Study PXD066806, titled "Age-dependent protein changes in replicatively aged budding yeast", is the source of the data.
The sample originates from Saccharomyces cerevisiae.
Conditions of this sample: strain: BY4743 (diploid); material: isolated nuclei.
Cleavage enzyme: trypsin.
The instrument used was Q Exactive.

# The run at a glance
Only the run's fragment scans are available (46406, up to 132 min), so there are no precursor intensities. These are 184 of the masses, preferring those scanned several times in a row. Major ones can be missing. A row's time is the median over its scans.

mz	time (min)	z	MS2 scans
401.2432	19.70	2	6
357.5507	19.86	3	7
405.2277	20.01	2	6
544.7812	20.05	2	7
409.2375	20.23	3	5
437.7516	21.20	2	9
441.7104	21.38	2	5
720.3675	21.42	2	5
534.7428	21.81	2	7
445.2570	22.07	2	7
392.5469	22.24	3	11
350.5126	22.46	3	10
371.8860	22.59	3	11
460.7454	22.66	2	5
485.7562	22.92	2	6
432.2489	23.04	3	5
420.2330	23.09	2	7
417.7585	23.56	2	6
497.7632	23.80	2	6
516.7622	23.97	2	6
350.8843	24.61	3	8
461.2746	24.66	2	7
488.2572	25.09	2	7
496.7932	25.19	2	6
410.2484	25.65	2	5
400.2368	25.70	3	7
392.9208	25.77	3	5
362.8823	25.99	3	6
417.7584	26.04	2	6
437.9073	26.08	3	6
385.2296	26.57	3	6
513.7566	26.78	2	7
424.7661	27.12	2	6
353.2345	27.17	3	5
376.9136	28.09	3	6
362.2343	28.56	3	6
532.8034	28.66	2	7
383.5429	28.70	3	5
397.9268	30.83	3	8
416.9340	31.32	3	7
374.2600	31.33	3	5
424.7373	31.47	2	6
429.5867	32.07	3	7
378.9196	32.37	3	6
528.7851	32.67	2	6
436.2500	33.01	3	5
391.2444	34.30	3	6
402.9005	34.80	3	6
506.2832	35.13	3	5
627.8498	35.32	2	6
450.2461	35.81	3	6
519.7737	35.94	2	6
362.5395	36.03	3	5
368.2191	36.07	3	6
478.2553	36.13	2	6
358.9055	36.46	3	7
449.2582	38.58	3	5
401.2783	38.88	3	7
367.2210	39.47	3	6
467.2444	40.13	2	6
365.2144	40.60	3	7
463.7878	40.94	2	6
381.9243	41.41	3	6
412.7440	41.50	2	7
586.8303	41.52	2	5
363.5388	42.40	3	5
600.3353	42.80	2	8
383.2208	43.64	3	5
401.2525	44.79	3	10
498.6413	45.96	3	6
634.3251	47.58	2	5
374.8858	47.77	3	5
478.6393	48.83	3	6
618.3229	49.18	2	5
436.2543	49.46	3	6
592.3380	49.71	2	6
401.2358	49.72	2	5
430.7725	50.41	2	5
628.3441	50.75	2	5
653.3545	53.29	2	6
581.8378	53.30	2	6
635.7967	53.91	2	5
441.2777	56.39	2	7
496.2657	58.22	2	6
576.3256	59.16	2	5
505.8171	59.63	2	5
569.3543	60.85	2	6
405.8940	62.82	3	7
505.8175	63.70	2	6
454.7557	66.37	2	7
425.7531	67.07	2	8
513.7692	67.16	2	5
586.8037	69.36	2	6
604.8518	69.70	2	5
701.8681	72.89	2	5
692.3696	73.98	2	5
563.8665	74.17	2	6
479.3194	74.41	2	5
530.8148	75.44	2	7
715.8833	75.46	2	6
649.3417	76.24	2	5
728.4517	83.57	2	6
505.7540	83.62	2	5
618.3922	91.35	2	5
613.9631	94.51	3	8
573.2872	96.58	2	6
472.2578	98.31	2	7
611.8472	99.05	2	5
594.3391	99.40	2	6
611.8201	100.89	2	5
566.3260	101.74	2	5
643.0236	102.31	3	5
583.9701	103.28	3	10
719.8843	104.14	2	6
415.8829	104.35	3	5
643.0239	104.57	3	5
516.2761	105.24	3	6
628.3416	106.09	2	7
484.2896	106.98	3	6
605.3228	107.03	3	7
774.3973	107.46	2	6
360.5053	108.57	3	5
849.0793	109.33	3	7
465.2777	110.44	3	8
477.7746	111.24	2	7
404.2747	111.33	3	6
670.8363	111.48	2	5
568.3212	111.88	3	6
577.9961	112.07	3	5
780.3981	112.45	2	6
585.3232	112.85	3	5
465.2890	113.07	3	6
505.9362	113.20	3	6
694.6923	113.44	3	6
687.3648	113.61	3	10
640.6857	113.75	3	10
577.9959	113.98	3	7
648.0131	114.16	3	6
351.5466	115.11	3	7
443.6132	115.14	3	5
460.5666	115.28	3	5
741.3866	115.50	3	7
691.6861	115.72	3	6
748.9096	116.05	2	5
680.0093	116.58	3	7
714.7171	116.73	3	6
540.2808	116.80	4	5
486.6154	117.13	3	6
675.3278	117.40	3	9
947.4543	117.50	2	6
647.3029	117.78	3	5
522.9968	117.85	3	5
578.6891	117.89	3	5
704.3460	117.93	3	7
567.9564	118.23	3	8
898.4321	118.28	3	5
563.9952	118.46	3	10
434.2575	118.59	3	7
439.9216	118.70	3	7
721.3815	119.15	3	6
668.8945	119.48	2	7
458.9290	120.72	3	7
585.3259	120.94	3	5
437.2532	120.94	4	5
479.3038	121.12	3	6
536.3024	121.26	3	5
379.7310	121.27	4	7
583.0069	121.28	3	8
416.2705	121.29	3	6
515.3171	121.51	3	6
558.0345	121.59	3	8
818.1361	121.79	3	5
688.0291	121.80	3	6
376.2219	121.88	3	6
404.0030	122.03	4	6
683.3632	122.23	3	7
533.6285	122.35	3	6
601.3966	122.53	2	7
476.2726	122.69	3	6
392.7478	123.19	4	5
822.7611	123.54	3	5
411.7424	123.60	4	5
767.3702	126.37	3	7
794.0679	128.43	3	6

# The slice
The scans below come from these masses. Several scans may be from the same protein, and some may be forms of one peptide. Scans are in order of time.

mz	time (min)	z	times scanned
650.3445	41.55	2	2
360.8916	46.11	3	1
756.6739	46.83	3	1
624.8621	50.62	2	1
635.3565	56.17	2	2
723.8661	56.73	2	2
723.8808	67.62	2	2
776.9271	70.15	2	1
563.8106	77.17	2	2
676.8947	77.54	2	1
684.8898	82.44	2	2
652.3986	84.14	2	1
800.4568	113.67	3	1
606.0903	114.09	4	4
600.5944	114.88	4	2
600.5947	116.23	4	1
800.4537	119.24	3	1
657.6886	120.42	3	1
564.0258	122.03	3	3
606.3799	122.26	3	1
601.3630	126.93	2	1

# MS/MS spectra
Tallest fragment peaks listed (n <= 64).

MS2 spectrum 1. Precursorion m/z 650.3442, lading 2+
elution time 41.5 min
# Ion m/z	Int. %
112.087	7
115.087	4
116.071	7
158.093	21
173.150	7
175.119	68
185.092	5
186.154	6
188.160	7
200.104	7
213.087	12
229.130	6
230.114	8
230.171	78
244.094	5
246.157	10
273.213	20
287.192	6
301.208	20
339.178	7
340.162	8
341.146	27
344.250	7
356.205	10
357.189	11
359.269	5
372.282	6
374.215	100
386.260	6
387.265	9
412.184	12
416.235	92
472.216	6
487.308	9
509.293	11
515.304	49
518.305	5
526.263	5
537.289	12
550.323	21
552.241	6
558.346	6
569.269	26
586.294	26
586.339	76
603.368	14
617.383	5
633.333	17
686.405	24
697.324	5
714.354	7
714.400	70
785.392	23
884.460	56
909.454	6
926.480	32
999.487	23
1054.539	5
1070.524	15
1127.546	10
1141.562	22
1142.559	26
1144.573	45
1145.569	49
Best candidate: [+229.1629]-ADVAQPDQAR - 99%
From: rRNA 2'-O-methyltransferase fibrillarin (NOP1, P15646)
Fragment matches:
- y1, 175.119
- y2, 246.157
- y3, 374.215
- y5, 586.294
- y6, 714.354
- y7, 785.392
- y8, 884.460
- y9, 999.487
- b1, 301.208
- b2, 416.235
- b3, 515.304
- b4, 586.339
- b5, 714.400
- b7, 926.480
- b8, 1054.539
- y1-NH3, 158.093
- y2-NH3, 229.130
- y3-H2O, 356.205
- y3-NH3, 357.189
- y4-NH3, 472.216
- y5-NH3, 569.269
- y6-NH3, 697.324
- b7-NH3, 909.454
- a1, 273.213
- a3, 487.308
- a4, 558.346
- a5, 686.405
- internal PD-CO, 185.092
- internal AQ, 200.104
- internal PD, 213.087
- internal DQ, 244.094
- internal QPD, 341.146
- internal AQPD, 412.184
- R-NH3 immonium, 112.087
- intact tag, 230.171

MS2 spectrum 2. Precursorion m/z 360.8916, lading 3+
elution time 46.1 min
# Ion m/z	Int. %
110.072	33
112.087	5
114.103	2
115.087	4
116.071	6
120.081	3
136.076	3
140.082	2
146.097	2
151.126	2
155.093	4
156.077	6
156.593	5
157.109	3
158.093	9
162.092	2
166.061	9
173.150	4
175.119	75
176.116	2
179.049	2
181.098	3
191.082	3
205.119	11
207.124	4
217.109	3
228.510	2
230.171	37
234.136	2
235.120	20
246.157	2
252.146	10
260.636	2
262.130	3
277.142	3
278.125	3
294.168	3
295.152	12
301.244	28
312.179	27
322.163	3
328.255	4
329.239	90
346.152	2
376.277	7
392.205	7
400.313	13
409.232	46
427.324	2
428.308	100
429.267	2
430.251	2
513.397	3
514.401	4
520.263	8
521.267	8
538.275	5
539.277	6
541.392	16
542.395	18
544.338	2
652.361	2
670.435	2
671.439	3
Best candidate: [+229.1629]-VVIEPHR picked at isotope +2 - 99%
From: rRNA 2'-O-methyltransferase fibrillarin (NOP1, P15646)
Fragment matches:
- y1, 175.119
- y2, 312.179
- y2++, 156.593
- y3, 409.232
- y3++, 205.119
- y4, 538.275
- b1, 329.239
- b2, 428.308
- b3, 541.392
- b4, 670.435
- y1-H2O, 157.109
- y1-NH3, 158.093
- y2-H2O, 294.168
- y2-NH3, 295.152
- y3-NH3, 392.205
- y4-H2O, 520.263
- y4-H2O++, 260.636
- a1, 301.244
- a2, 400.313
- a3, 513.397
- internal PH-CO, 207.124
- internal PH, 235.120
- H immonium, 110.072
- R-NH3 immonium, 112.087
- intact tag, 230.171
- a3 13C, 514.401
- y4-H2O 13C, 521.267
- y4 13C, 539.277
- b3 13C, 542.395
- b4 13C, 671.439

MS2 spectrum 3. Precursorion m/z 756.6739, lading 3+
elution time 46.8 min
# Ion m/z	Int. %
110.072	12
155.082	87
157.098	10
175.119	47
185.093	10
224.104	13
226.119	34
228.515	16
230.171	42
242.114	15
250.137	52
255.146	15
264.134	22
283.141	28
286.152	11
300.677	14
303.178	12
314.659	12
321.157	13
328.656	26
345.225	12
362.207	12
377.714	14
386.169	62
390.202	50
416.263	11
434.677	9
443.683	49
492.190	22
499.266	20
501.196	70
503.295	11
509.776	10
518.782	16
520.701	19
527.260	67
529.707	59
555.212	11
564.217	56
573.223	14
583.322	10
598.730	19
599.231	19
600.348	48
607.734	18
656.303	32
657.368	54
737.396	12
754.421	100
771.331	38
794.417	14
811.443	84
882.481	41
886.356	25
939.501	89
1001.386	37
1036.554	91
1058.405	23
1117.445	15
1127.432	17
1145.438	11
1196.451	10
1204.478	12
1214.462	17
Best candidate: [+229.1629]-C[+57.0215]HEDDDGSSPGAGPGPSIQR - 99%
From: Probable oxidoreductase ENV9 (ENV9, Q08651)
Fragment matches:
- y1, 175.119
- y2, 303.178
- y3, 416.263
- y4, 503.295
- y5, 600.348
- y5++, 300.677
- y6, 657.368
- y7, 754.421
- y7++, 377.714
- y8, 811.443
- y9, 882.481
- y10, 939.501
- y11, 1036.554
- y11++, 518.782
- b1, 390.202
- b2, 527.260
- b2++, 264.134
- b3, 656.303
- b3++, 328.656
- b4, 771.331
- b4++, 386.169
- b5, 886.356
- b5++, 443.683
- b6, 1001.386
- b6++, 501.196
- b7, 1058.405
- b7++, 529.707
- b8, 1145.438
- b8++, 573.223
- y2-NH3, 286.152
- y5-NH3, 583.322
- y7-NH3, 737.396
- y8-NH3, 794.417
- y11-H2O++, 509.776
- b5-H2O++, 434.677
- b6-H2O++, 492.190
- b7-H2O++, 520.701
- b8-H2O, 1127.432
- b8-H2O++, 564.217
- b9-H2O, 1214.462
- b9-H2O++, 607.734
- a1, 362.207
- a2, 499.266
- a8, 1117.445
- internal PG, 155.082
- internal SP-CO, 157.098
- internal SP, 185.093
- internal SPG-H2O, 224.104
- internal PGA, 226.119
- internal SPG, 242.114
- internal PGAG, 283.141
- H immonium, 110.072
- intact tag, 230.171

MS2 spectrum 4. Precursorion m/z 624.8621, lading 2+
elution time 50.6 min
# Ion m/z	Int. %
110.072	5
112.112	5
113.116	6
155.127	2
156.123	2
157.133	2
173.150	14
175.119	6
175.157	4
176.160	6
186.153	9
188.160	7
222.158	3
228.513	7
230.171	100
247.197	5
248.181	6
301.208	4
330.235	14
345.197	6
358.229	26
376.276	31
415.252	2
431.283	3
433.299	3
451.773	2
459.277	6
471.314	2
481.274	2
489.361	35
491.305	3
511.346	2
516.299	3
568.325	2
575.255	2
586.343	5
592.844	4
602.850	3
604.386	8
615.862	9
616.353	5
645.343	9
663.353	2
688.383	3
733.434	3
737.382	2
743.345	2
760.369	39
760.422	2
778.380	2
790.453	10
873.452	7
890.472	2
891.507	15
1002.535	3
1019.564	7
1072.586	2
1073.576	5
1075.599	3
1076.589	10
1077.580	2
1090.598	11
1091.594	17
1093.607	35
Best candidate: [+229.1629]-QTGEDLK[+229.1629] - 99%
From: U3 small nucleolar RNA-associated protein 20 (UTP20, P35194)
Fragment matches:
- y1, 376.276
- y2, 489.361
- y3, 604.386
- y4, 733.434
- y5, 790.453
- y6, 891.507
- b1, 358.229
- b2, 459.277
- b3, 516.299
- b4, 645.343
- b5, 760.369
- b6, 873.452
- b5-NH3, 743.345
- a1, 330.235
- a2, 431.283
- parent-H2O++, 615.862
- parent-NH3++, 616.353
- intact tag, 230.171

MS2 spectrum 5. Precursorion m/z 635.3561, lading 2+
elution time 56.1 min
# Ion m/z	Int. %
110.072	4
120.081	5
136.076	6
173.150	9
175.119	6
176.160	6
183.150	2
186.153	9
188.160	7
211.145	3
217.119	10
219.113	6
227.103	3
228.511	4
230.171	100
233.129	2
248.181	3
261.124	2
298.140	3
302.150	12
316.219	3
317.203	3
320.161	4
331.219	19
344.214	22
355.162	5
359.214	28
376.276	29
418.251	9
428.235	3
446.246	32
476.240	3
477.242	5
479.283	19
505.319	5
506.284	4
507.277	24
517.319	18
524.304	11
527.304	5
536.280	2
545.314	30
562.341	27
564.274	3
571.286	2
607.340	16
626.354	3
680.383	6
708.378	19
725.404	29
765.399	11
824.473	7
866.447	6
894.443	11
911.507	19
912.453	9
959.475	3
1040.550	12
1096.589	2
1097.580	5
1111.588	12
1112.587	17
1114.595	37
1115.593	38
Best candidate: [+229.1629]-ESVYGEK[+229.1629] - 99%
From: rRNA 2'-O-methyltransferase fibrillarin (NOP1, P15646)
Fragment matches:
- y1, 376.276
- y2, 505.319
- y3, 562.341
- y4, 725.404
- y5, 824.473
- y6, 911.507
- b1, 359.214
- b2, 446.246
- b3, 545.314
- b4, 708.378
- b5, 765.399
- b6, 894.443
- b2-H2O, 428.235
- b3-H2O, 527.304
- a1, 331.219
- a2, 418.251
- a3, 517.319
- a4, 680.383
- a6, 866.447
- parent-H2O++, 626.354
- internal VYG, 320.161
- Y immonium, 136.076
- intact tag, 230.171

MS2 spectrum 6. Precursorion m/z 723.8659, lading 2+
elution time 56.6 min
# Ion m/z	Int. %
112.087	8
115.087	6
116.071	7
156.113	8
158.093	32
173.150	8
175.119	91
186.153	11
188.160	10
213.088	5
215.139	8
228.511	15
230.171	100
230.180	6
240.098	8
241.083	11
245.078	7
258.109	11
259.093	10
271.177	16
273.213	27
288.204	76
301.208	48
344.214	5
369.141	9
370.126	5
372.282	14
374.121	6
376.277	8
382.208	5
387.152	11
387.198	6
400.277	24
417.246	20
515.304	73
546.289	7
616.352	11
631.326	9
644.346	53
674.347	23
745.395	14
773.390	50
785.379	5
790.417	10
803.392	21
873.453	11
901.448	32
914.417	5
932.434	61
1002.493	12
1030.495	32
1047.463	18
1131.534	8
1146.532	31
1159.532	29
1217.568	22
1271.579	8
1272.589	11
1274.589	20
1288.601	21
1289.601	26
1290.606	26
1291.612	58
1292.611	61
Best candidate: [+229.1629]-AVDEEQEELR - 99%
From: U3 small nucleolar RNA-associated protein 20 (UTP20, P35194)
Fragment matches:
- y1, 175.119
- y2, 288.204
- y3, 417.246
- y4, 546.289
- y5, 674.347
- y6, 803.392
- y7, 932.434
- y8, 1047.463
- y9, 1146.532
- b1, 301.208
- b2, 400.277
- b3, 515.304
- b4, 644.346
- b5, 773.390
- b6, 901.448
- b7, 1030.495
- b8, 1159.532
- y1-NH3, 158.093
- y2-NH3, 271.177
- y6-H2O, 785.379
- y7-H2O, 914.417
- a1, 273.213
- a2, 372.282
- a4, 616.352
- a5, 745.395
- a6, 873.453
- a7, 1002.493
- a8, 1131.534
- internal EQ-H2O, 240.098
- internal EE-H2O, 241.083
- internal DE, 245.078
- internal EQ, 258.109
- internal EE, 259.093
- internal EEQ-H2O, 369.141
- internal DEE, 374.121
- internal EEQ, 387.152
- R-NH3 immonium, 112.087
- intact tag, 230.171

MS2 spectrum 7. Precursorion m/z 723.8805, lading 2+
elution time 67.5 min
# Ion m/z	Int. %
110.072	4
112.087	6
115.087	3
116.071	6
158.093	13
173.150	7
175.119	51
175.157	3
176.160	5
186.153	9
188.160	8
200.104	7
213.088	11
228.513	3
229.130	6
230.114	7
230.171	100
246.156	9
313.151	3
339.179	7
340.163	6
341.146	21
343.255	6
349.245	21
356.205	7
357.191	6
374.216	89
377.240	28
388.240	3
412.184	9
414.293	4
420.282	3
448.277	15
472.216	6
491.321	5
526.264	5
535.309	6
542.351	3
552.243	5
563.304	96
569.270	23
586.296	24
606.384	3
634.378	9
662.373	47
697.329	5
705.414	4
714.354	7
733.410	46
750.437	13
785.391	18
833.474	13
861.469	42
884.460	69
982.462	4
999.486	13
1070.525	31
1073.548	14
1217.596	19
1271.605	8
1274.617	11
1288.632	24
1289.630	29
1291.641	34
Compared with scan 1, the neutral mass is about 147.07 Da heavier. Recurring here: that scan's y1, y2, y3, y5, y6, y7, y8 and y9. Shifted by that mass: that scan's b1 to 448.277 (b2 here), b2 to 563.304 (b3 here), b3 to 662.373 (b4 here), b4 to 733.410 (b5 here), b5 to 861.469 (b6 here).
Best candidate: [+229.1629]-FADVAQPDQAR - 99%
From: rRNA 2'-O-methyltransferase fibrillarin (NOP1, P15646)
Fragment matches:
- y1, 175.119
- y2, 246.156
- y3, 374.216
- y5, 586.296
- y6, 714.354
- y7, 785.391
- y8, 884.460
- y9, 999.486
- y10, 1070.525
- b1, 377.240
- b2, 448.277
- b3, 563.304
- b4, 662.373
- b5, 733.410
- b6, 861.469
- b8, 1073.548
- y1-NH3, 158.093
- y2-NH3, 229.130
- y3-H2O, 356.205
- y3-NH3, 357.191
- y4-NH3, 472.216
- y5-NH3, 569.270
- y6-NH3, 697.329
- y9-NH3, 982.462
- a1, 349.245
- a2, 420.282
- a3, 535.309
- a4, 634.378
- a5, 705.414
- a6, 833.474
- internal AQ, 200.104
- internal PD, 213.088
- internal QPD, 341.146
- internal AQPD, 412.184
- R-NH3 immonium, 112.087
- intact tag, 230.171

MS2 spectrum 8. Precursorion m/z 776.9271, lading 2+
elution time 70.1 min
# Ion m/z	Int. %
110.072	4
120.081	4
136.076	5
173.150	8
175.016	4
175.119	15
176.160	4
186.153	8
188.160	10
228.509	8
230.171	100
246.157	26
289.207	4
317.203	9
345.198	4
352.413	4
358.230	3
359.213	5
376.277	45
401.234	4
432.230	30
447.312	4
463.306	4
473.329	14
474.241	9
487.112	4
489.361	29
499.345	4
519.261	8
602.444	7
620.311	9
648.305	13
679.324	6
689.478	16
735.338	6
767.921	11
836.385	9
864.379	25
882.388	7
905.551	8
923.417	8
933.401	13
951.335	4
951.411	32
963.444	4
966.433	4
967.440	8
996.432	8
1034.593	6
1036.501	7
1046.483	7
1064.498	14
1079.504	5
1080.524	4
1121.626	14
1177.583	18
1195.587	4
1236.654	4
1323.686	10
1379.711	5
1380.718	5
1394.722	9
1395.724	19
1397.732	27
Best candidate: [+229.1629]-SDSESESILK[+229.1629] - 99%
From: U3 small nucleolar RNA-associated protein 20 (UTP20, P35194)
Fragment matches:
- y1, 376.277
- y2, 489.361
- y3, 602.444
- y4, 689.478
- y6, 905.551
- y7, 1034.593
- y8, 1121.626
- y9, 1236.654
- b1, 317.203
- b2, 432.230
- b3, 519.261
- b4, 648.305
- b5, 735.338
- b6, 864.379
- b7, 951.411
- b8, 1064.498
- b9, 1177.583
- b7-H2O, 933.401
- b8-H2O, 1046.483
- a1, 289.207
- a4, 620.311
- a6, 836.385
- a7, 923.417
- a8, 1036.501
- parent-H2O++, 767.921
- intact tag, 230.171

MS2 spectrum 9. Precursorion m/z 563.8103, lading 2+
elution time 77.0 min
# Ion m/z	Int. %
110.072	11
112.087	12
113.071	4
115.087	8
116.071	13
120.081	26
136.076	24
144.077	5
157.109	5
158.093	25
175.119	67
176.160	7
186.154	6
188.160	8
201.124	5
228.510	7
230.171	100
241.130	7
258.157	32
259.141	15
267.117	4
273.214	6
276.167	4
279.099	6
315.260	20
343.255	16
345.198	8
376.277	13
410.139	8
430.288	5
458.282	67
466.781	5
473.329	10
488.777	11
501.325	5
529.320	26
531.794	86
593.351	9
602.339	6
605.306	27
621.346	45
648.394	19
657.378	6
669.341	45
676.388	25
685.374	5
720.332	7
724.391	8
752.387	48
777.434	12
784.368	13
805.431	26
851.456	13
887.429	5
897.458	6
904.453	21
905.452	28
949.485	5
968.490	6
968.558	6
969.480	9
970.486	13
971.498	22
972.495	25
Best candidate: [+229.1629]-IDYMVTR - 99%
From: U3 small nucleolar RNA-associated protein 20 (UTP20, P35194)
Fragment matches:
- y1, 175.119
- y2, 276.167
- y5, 669.341
- y6, 784.368
- b1, 343.255
- b2, 458.282
- b3, 621.346
- b4, 752.387
- b5, 851.456
- y1-H2O, 157.109
- y1-NH3, 158.093
- y2-H2O, 258.157
- y2-NH3, 259.141
- a1, 315.260
- a2, 430.288
- a3, 593.351
- a4, 724.391
- internal DYM, 410.139
- R-NH3 immonium, 112.087
- Y immonium, 136.076
- intact tag, 230.171

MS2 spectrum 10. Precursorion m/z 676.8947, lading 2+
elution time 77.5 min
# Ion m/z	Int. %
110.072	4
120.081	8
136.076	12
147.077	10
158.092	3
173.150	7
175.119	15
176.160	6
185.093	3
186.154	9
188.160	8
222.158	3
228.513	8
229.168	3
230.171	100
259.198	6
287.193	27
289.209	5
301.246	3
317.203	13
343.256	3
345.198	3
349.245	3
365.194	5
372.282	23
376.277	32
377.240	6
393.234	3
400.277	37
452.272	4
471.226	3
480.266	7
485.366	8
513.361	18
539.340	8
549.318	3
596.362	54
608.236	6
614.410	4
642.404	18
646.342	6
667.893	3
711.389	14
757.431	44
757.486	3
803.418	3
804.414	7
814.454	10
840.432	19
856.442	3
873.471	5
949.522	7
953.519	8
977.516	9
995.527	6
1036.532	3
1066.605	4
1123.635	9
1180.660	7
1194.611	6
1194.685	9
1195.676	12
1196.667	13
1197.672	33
Best candidate: [+229.1629]-GLIEDGYK[+229.1629] - 99%
From: U3 small nucleolar RNA-associated protein 20 (UTP20, P35194)
Fragment matches:
- y1, 376.277
- y2, 539.340
- y3, 596.362
- y4, 711.389
- y5, 840.432
- y6, 953.519
- y7, 1066.605
- b1, 287.193
- b2, 400.277
- b3, 513.361
- b4, 642.404
- b5, 757.431
- b6, 814.454
- b7, 977.516
- a1, 259.198
- a2, 372.282
- a3, 485.366
- a4, 614.410
- a7, 949.522
- parent-H2O++, 667.893
- Y immonium, 136.076
- intact tag, 230.171

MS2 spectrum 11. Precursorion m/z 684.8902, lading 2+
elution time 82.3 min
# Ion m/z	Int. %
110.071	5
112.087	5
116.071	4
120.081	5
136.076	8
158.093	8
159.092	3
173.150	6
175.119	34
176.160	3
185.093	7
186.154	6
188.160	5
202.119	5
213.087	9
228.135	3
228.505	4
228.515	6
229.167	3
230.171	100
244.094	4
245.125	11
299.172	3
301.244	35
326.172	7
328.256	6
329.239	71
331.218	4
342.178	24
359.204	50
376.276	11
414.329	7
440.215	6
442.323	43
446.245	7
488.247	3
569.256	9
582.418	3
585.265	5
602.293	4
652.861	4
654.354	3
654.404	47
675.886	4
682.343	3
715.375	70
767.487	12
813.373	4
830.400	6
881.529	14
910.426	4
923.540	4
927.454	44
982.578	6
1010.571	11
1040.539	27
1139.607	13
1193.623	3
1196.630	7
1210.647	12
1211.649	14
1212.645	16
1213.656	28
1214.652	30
Best candidate: [+229.1629]-VLPDLNEPSR - 99%
From: U3 small nucleolar RNA-associated protein 20 (UTP20, P35194)
Fragment matches:
- y1, 175.119
- y3, 359.204
- y4, 488.247
- y5, 602.293
- y6, 715.375
- y7, 830.400
- y8, 927.454
- y9, 1040.539
- b1, 329.239
- b2, 442.323
- b4, 654.404
- b5, 767.487
- b6, 881.529
- b7, 1010.571
- y1-NH3, 158.093
- y2-NH3, 245.125
- y3-NH3, 342.178
- y5-NH3, 585.265
- y7-NH3, 813.373
- y8-NH3, 910.426
- a1, 301.244
- a2, 414.329
- a7, 982.578
- parent-H2O++, 675.886
- internal PS, 185.093
- internal PD, 213.087
- internal LN, 228.135
- internal NE, 244.094
- internal LPD, 326.172
- internal PDLN, 440.215
- internal PDLNE, 569.256
- R-NH3 immonium, 112.087
- intact tag, 230.171

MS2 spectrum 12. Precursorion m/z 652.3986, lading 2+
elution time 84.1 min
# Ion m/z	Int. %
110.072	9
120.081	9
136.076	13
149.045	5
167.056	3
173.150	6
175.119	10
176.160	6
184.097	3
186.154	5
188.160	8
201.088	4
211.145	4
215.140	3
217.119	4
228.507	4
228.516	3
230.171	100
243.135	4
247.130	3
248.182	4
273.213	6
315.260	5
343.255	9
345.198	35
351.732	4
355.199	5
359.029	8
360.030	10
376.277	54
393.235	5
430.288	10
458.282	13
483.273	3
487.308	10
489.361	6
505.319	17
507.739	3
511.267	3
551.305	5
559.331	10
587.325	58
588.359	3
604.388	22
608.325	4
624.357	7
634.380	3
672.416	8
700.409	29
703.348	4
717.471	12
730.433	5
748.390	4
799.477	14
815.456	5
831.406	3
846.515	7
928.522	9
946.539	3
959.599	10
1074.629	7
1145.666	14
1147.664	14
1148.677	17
Best candidate: [+229.1629]-DLEIVEK[+229.1629] - 50%; alternatively [+229.1629]-LDELVEK[+229.1629] - 50%
From: U3 small nucleolar RNA-associated protein 20 (UTP20, P35194), if the peptide is right
Fragment matches (top candidate):
- y1, 376.277
- y2, 505.319
- y3, 604.388
- y4, 717.471
- y5, 846.515
- y6, 959.599
- b1, 345.198
- b2, 458.282
- b3, 587.325
- b4, 700.409
- b5, 799.477
- b6, 928.522
- y2-H2O, 487.308
- a2, 430.288
- a3, 559.331
- a4, 672.416
- internal LE-CO, 215.140
- internal LE, 243.135
- intact tag, 230.171

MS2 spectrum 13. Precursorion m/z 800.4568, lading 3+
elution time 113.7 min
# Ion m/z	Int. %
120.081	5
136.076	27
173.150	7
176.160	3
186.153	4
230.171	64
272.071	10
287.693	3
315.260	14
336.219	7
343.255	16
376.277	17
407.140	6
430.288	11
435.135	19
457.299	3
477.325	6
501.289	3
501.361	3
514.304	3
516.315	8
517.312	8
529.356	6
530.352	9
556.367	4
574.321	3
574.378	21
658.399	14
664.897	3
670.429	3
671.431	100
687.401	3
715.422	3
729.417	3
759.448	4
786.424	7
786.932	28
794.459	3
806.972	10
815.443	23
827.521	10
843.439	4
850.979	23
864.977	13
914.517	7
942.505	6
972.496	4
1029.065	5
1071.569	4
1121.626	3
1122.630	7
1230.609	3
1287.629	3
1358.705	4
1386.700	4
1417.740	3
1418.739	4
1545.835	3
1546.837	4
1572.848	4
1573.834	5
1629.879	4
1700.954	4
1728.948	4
Best candidate: [+229.1629]-ISVEEPSK[+229.1629]EDGVPPTK[+229.1629] - 99%
From: rRNA 2'-O-methyltransferase fibrillarin (NOP1, P15646)
Fragment matches:
- y1, 376.277
- y2, 477.325
- y3, 574.378
- y3++, 287.693
- y4, 671.431
- y4++, 336.219
- y6, 827.521
- y11++, 806.972
- y15++, 1029.065
- b1, 343.255
- b2, 430.288
- b3, 529.356
- b4, 658.399
- b8++, 664.897
- b9++, 729.417
- b10, 1572.848
- b10++, 786.932
- b11, 1629.879
- b11++, 815.443
- b12, 1728.948
- b12++, 864.977
- y3-H2O, 556.367
- a1, 315.260
- a3, 501.361
- a12, 1700.954
- parent-H2O+++, 794.459
- internal PSK[+229.1629]ED, 786.424
- internal PSK[+229.1629]EDG, 843.439
- intact tag, 230.171

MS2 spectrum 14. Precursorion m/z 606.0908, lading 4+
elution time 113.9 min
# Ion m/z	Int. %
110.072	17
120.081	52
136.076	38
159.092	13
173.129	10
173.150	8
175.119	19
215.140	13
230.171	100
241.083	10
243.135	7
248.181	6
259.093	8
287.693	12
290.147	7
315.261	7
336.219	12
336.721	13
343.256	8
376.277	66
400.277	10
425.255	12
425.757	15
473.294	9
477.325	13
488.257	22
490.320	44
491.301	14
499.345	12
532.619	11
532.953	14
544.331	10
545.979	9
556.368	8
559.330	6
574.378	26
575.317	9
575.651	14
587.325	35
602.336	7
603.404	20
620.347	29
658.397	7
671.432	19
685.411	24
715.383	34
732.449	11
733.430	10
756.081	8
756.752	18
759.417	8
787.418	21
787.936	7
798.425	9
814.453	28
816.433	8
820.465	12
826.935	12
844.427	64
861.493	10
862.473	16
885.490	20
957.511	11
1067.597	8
Best candidate: [+229.1629]-ISVEEPSK[+229.1629]EDGVPPTK[+229.1629], carrying a sodium ion in place of a proton (+21.982 Da) at an undetermined site - 40%
From: rRNA 2'-O-methyltransferase fibrillarin (NOP1, P15646), if the peptide is right
Fragment matches:
- y1, 376.277
- y2, 477.325
- y3, 574.378
- y3++, 287.693
- y4, 671.432
- y4++, 336.219
- b1, 343.256
- b4, 658.397
- y3-H2O, 556.368
- a1, 315.261
- intact tag, 230.171

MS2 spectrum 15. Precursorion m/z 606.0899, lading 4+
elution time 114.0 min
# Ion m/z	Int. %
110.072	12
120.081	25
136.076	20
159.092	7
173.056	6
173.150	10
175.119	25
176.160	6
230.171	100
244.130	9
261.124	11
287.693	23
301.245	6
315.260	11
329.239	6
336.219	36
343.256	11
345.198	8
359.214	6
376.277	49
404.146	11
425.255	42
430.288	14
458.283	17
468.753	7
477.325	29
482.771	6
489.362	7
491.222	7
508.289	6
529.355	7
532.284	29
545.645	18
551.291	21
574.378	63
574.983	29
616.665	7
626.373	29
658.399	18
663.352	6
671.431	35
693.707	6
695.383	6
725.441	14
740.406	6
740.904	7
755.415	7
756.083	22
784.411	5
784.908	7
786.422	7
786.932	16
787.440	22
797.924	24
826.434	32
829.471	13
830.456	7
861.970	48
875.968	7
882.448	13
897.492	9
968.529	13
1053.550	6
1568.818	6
Compared with scan 13, this peptide measures about 21.98 Da heavier. The peaks in common include that scan's b3, b4, y1, y2, y3, y3++, y4 and y4++. Moved by the same mass, divided by the ion's charge: scan 13's b10++ to 797.924, b11++ to 826.434, b12++ to 875.968.
Best candidate: [+229.1629]-ISVEEPSK[+229.1629]EDGVPPTK[+229.1629] plus a sodium ion in place of a proton (+21.982 Da), site not determined - 90%
From: rRNA 2'-O-methyltransferase fibrillarin (NOP1, P15646)
Fragment matches:
- y1, 376.277
- y2, 477.325
- y3, 574.378
- y3++, 287.693
- y4, 671.431
- y4++, 336.219
- y7++, 482.771
- y11+++, 545.645
- y15+++, 693.707
- b1, 343.256
- b2, 430.288
- b3, 529.355
- b4, 658.399
- b5, 787.440
- b10++, 797.924
- b11++, 826.434
- b12++, 875.968
- a1, 315.260
- intact tag, 230.171

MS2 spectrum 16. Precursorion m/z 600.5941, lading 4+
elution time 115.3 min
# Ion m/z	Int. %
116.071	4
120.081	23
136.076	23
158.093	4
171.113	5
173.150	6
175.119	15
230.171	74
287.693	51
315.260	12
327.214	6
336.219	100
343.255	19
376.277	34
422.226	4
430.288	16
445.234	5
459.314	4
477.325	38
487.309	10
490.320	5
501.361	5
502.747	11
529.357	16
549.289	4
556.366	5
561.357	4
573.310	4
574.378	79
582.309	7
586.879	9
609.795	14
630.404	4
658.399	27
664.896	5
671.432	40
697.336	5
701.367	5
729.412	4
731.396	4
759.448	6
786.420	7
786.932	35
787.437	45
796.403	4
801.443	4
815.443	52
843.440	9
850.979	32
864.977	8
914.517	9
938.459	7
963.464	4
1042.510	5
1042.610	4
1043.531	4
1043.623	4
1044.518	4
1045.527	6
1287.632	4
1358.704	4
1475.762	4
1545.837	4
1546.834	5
Same neutral mass as scan 13, at another charge, but 2 min later. The peaks in common include scan 13's b11++, b12++, y1, y2, y3, y3++, y4 and y4++.
Best candidate: [+229.1629]-ISVEEPSK[+229.1629]EDGVPPTK[+229.1629] - 99%
From: rRNA 2'-O-methyltransferase fibrillarin (NOP1, P15646)
Fragment matches:
- y1, 376.277
- y2, 477.325
- y3, 574.378
- y3++, 287.693
- y4, 671.432
- y4++, 336.219
- b1, 343.255
- b2, 430.288
- b3, 529.357
- b4, 658.399
- b5, 787.437
- b8++, 664.896
- b9++, 729.412
- b10++, 786.932
- b11++, 815.443
- b12++, 864.977
- y2-H2O, 459.314
- y3-H2O, 556.366
- y4-H2O++, 327.214
- a1, 315.260
- a3, 501.361
- a4, 630.404
- a5, 759.448
- internal K[+229.1629]E, 487.309
- internal PSK[+229.1629]ED, 786.420
- internal PSK[+229.1629]EDG, 843.440
- intact tag, 230.171

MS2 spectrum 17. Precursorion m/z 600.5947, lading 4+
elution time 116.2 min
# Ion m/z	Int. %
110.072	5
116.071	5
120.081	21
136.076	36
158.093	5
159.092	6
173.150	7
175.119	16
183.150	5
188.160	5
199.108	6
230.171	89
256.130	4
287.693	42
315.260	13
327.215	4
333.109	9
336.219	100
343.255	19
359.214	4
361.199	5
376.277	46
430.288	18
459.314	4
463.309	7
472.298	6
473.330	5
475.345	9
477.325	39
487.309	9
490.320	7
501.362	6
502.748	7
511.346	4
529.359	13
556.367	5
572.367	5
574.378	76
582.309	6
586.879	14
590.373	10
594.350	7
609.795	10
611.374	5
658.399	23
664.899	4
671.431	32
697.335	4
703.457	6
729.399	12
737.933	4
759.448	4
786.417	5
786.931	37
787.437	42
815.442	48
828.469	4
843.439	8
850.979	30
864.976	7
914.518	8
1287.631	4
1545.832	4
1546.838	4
The same neutral mass as scan 13, at another charge, but 3 min later. The peaks in common include scan 13's b11++, b12++, y1, y2, y3, y3++, y4 and y4++.
Best candidate: [+229.1629]-ISVEEPSK[+229.1629]EDGVPPTK[+229.1629] - 99%
From: rRNA 2'-O-methyltransferase fibrillarin (NOP1, P15646)
Fragment matches:
- y1, 376.277
- y2, 477.325
- y3, 574.378
- y3++, 287.693
- y4, 671.431
- y4++, 336.219
- b1, 343.255
- b2, 430.288
- b3, 529.359
- b4, 658.399
- b5, 787.437
- b8++, 664.899
- b10++, 786.931
- b11++, 815.442
- b12++, 864.976
- y2-H2O, 459.314
- y3-H2O, 556.367
- y4-H2O++, 327.215
- b3-H2O, 511.346
- a1, 315.260
- a3, 501.362
- a5, 759.448
- internal PT, 199.108
- internal K[+229.1629]E, 487.309
- internal PSK[+229.1629]ED, 786.417
- internal PSK[+229.1629]EDG, 843.439
- intact tag, 230.171

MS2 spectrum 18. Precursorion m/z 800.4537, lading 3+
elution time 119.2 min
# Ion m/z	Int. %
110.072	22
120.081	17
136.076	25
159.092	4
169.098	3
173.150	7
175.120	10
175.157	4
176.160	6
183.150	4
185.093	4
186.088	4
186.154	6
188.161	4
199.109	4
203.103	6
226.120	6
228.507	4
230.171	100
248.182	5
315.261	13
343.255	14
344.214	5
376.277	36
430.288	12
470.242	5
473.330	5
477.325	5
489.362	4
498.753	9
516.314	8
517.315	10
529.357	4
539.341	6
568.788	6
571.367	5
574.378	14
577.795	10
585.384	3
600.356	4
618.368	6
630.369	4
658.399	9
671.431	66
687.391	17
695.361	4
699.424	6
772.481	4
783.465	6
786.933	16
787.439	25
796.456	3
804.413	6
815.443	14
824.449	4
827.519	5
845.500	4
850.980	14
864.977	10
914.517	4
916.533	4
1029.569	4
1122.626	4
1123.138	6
The same neutral mass as scan 16, in a different charge state, but 4 min later. Shared peaks include that scan's b5, b10++, b11++, b12++, y1, y2, y3 and y4.
Best candidate: [+229.1629]-ISVEEPSK[+229.1629]EDGVPPTK[+229.1629] - 99%
From: rRNA 2'-O-methyltransferase fibrillarin (NOP1, P15646)
Fragment matches:
- y1, 376.277
- y2, 477.325
- y3, 574.378
- y4, 671.431
- y6, 827.519
- b1, 343.255
- b2, 430.288
- b3, 529.357
- b4, 658.399
- b5, 787.439
- b10++, 786.933
- b11++, 815.443
- b12++, 864.977
- a1, 315.261
- intact tag, 230.171

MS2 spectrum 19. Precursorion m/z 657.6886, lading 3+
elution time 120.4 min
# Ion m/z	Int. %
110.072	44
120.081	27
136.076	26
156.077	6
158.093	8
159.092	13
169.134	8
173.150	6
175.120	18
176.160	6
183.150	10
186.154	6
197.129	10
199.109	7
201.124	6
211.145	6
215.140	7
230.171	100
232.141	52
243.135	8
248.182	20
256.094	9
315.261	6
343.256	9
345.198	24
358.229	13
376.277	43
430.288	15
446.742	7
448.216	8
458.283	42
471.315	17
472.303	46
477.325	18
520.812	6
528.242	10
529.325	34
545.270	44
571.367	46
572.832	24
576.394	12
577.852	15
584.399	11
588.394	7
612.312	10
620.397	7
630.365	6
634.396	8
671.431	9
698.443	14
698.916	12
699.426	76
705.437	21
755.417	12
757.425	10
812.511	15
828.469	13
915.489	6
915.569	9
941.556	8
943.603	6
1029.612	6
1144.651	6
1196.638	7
Best candidate: unidentified

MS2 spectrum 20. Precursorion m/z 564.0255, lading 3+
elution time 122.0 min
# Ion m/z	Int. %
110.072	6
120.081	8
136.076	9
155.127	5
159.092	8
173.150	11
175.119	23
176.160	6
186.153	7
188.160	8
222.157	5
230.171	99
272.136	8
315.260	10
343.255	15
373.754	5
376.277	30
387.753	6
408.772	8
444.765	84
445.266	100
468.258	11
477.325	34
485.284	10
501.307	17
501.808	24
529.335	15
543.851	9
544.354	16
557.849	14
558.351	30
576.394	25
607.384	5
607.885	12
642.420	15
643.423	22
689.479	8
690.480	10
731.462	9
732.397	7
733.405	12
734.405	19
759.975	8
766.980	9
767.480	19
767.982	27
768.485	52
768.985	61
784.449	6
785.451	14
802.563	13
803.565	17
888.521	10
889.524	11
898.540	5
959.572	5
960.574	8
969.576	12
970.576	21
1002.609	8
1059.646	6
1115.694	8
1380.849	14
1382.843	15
Best candidate: [+229.1629]-GK[+229.1629]EDLLVTK[+229.1629] - 99%
From: rRNA 2'-O-methyltransferase fibrillarin (NOP1, P15646)
Fragment matches:
- y1, 376.277
- y2, 477.325
- y3, 576.394
- y4, 689.479
- y5, 802.563
- b4, 888.521
- b4++, 444.765
- b5++, 501.307
- b6++, 557.849
- b7++, 607.384
- parent-NH3+++, 558.351
- intact tag, 230.171

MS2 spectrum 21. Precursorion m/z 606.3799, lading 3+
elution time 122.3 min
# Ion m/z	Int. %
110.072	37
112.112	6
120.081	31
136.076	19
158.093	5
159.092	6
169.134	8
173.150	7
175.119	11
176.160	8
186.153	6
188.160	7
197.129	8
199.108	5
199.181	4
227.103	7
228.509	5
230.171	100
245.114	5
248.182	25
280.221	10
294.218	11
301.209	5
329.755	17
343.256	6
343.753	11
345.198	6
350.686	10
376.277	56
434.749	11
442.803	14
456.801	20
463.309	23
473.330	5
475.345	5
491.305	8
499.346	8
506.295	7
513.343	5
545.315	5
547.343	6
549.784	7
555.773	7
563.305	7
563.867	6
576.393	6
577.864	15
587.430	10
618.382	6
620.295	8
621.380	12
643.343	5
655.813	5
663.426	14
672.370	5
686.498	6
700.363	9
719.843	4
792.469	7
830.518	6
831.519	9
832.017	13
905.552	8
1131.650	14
Best candidate: [+229.1629]-K[+229.1629]VPELESISK[+229.1629] - 99%
From: U3 small nucleolar RNA-associated protein 20 (UTP20, P35194)
Fragment matches:
- y1, 376.277
- y2, 463.309
- y3, 576.393
- y4, 663.426
- y5, 792.469
- y6, 905.552
- y8, 1131.650
- b1, 587.430
- b1++, 294.218
- b2, 686.498
- b2++, 343.753
- b4++, 456.801
- b5++, 513.343
- b6++, 577.864
- b7++, 621.380
- intact tag, 230.171

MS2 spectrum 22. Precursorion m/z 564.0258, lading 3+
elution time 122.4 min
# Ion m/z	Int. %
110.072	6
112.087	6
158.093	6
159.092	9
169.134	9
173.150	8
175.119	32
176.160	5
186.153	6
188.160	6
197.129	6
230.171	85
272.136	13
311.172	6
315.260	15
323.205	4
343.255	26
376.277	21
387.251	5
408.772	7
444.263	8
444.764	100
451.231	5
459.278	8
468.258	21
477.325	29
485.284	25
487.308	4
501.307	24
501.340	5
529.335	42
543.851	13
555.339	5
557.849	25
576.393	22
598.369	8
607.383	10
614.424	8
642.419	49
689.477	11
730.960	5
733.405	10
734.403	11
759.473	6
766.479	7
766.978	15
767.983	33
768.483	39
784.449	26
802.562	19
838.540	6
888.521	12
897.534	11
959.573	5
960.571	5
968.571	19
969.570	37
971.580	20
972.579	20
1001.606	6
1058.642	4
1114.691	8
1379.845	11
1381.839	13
The same precursor as scan 20 and at about the same time. Shared peaks include that scan's b5++, b6++, b7++, y1, y2, y3, y4 and y5.
Best candidate: [+229.1629]-GK[+229.1629]EDLLVTK[+229.1629] - 99%
From: rRNA 2'-O-methyltransferase fibrillarin (NOP1, P15646)
Fragment matches:
- y1, 376.277
- y2, 477.325
- y3, 576.393
- y4, 689.477
- y5, 802.562
- b3++, 387.251
- b4, 888.521
- b4++, 444.764
- b5, 1001.606
- b5++, 501.307
- b6, 1114.691
- b6++, 557.849
- b7++, 607.383
- intact tag, 230.171

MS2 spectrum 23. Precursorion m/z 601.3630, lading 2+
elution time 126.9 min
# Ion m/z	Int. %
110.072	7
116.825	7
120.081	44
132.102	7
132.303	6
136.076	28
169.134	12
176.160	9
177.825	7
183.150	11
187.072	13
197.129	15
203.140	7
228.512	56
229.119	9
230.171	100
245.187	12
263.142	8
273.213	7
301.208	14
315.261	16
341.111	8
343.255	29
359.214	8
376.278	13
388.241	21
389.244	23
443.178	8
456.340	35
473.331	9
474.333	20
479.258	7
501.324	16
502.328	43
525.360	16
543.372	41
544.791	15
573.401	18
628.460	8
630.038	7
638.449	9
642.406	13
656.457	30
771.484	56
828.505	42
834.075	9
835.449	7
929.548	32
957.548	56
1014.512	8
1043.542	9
Best candidate: [+229.1629]-LLSLDGEIL - 99%
From: Glutamine-dependent NAD(+) synthetase (QNS1, P38795)
Fragment matches:
- y1, 132.102
- y2, 245.187
- b1, 343.255
- b2, 456.340
- b3, 543.372
- b4, 656.457
- b5, 771.484
- b6, 828.505
- b7, 957.548
- b3-H2O, 525.360
- b4-H2O, 638.449
- a1, 315.261
- a4, 628.460
- a7, 929.548
- intact tag, 230.171

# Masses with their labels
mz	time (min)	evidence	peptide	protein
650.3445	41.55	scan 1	[+229.1629]-ADVAQPDQAR	NOP1
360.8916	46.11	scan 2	[+229.1629]-VVIEPHR picked at isotope +2	NOP1
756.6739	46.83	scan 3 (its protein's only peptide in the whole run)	[+229.1629]-C[+57.0215]HEDDDGSSPGAGPGPSIQR	ENV9 (rests on one peptide)
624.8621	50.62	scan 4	[+229.1629]-QTGEDLK[+229.1629]	UTP20
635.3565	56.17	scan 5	[+229.1629]-ESVYGEK[+229.1629]	NOP1
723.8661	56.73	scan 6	[+229.1629]-AVDEEQEELR	UTP20
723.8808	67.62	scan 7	[+229.1629]-FADVAQPDQAR	NOP1
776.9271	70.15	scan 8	[+229.1629]-SDSESESILK[+229.1629]	UTP20
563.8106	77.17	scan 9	[+229.1629]-IDYMVTR	UTP20
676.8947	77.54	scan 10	[+229.1629]-GLIEDGYK[+229.1629]	UTP20
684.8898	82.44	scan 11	[+229.1629]-VLPDLNEPSR	UTP20
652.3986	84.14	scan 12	[+229.1629]-DLEIVEK[+229.1629] (uncertain)	UTP20, if the peptide is right
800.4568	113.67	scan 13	[+229.1629]-ISVEEPSK[+229.1629]EDGVPPTK[+229.1629]	NOP1
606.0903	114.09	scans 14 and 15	[+229.1629]-ISVEEPSK[+229.1629]EDGVPPTK[+229.1629], carrying a sodium ion in place of a proton (+21.982 Da) at an undetermined site	NOP1
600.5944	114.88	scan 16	[+229.1629]-ISVEEPSK[+229.1629]EDGVPPTK[+229.1629]	NOP1
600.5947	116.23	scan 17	[+229.1629]-ISVEEPSK[+229.1629]EDGVPPTK[+229.1629]	NOP1
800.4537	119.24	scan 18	[+229.1629]-ISVEEPSK[+229.1629]EDGVPPTK[+229.1629]	NOP1
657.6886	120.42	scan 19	not assigned	-
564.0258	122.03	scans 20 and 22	[+229.1629]-GK[+229.1629]EDLLVTK[+229.1629]	NOP1
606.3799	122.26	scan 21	[+229.1629]-K[+229.1629]VPELESISK[+229.1629]	UTP20
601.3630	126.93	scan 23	[+229.1629]-LLSLDGEIL	QNS1

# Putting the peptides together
- Scans 1, 2, 5, 7, 13, 15, 16, 17, 18, 20 and 22: 6 peptides of rRNA 2'-O-methyltransferase fibrillarin (NOP1, P15646). These scans cover residues 86-92, 101-109, 115-121, 123-138 and 241-251 of its 327 residues. Scan 14 may belong here too.
- Scans 4, 6, 8, 9, 10, 11 and 21: 7 peptides of U3 small nucleolar RNA-associated protein 20 (UTP20, P35194). These scans cover residues 1294-1303, 1330-1337, 1804-1813, 1986-1995, 2322-2328, 2333-2339 and 2398-2407 of its 2493 residues. Scan 12 may belong here too.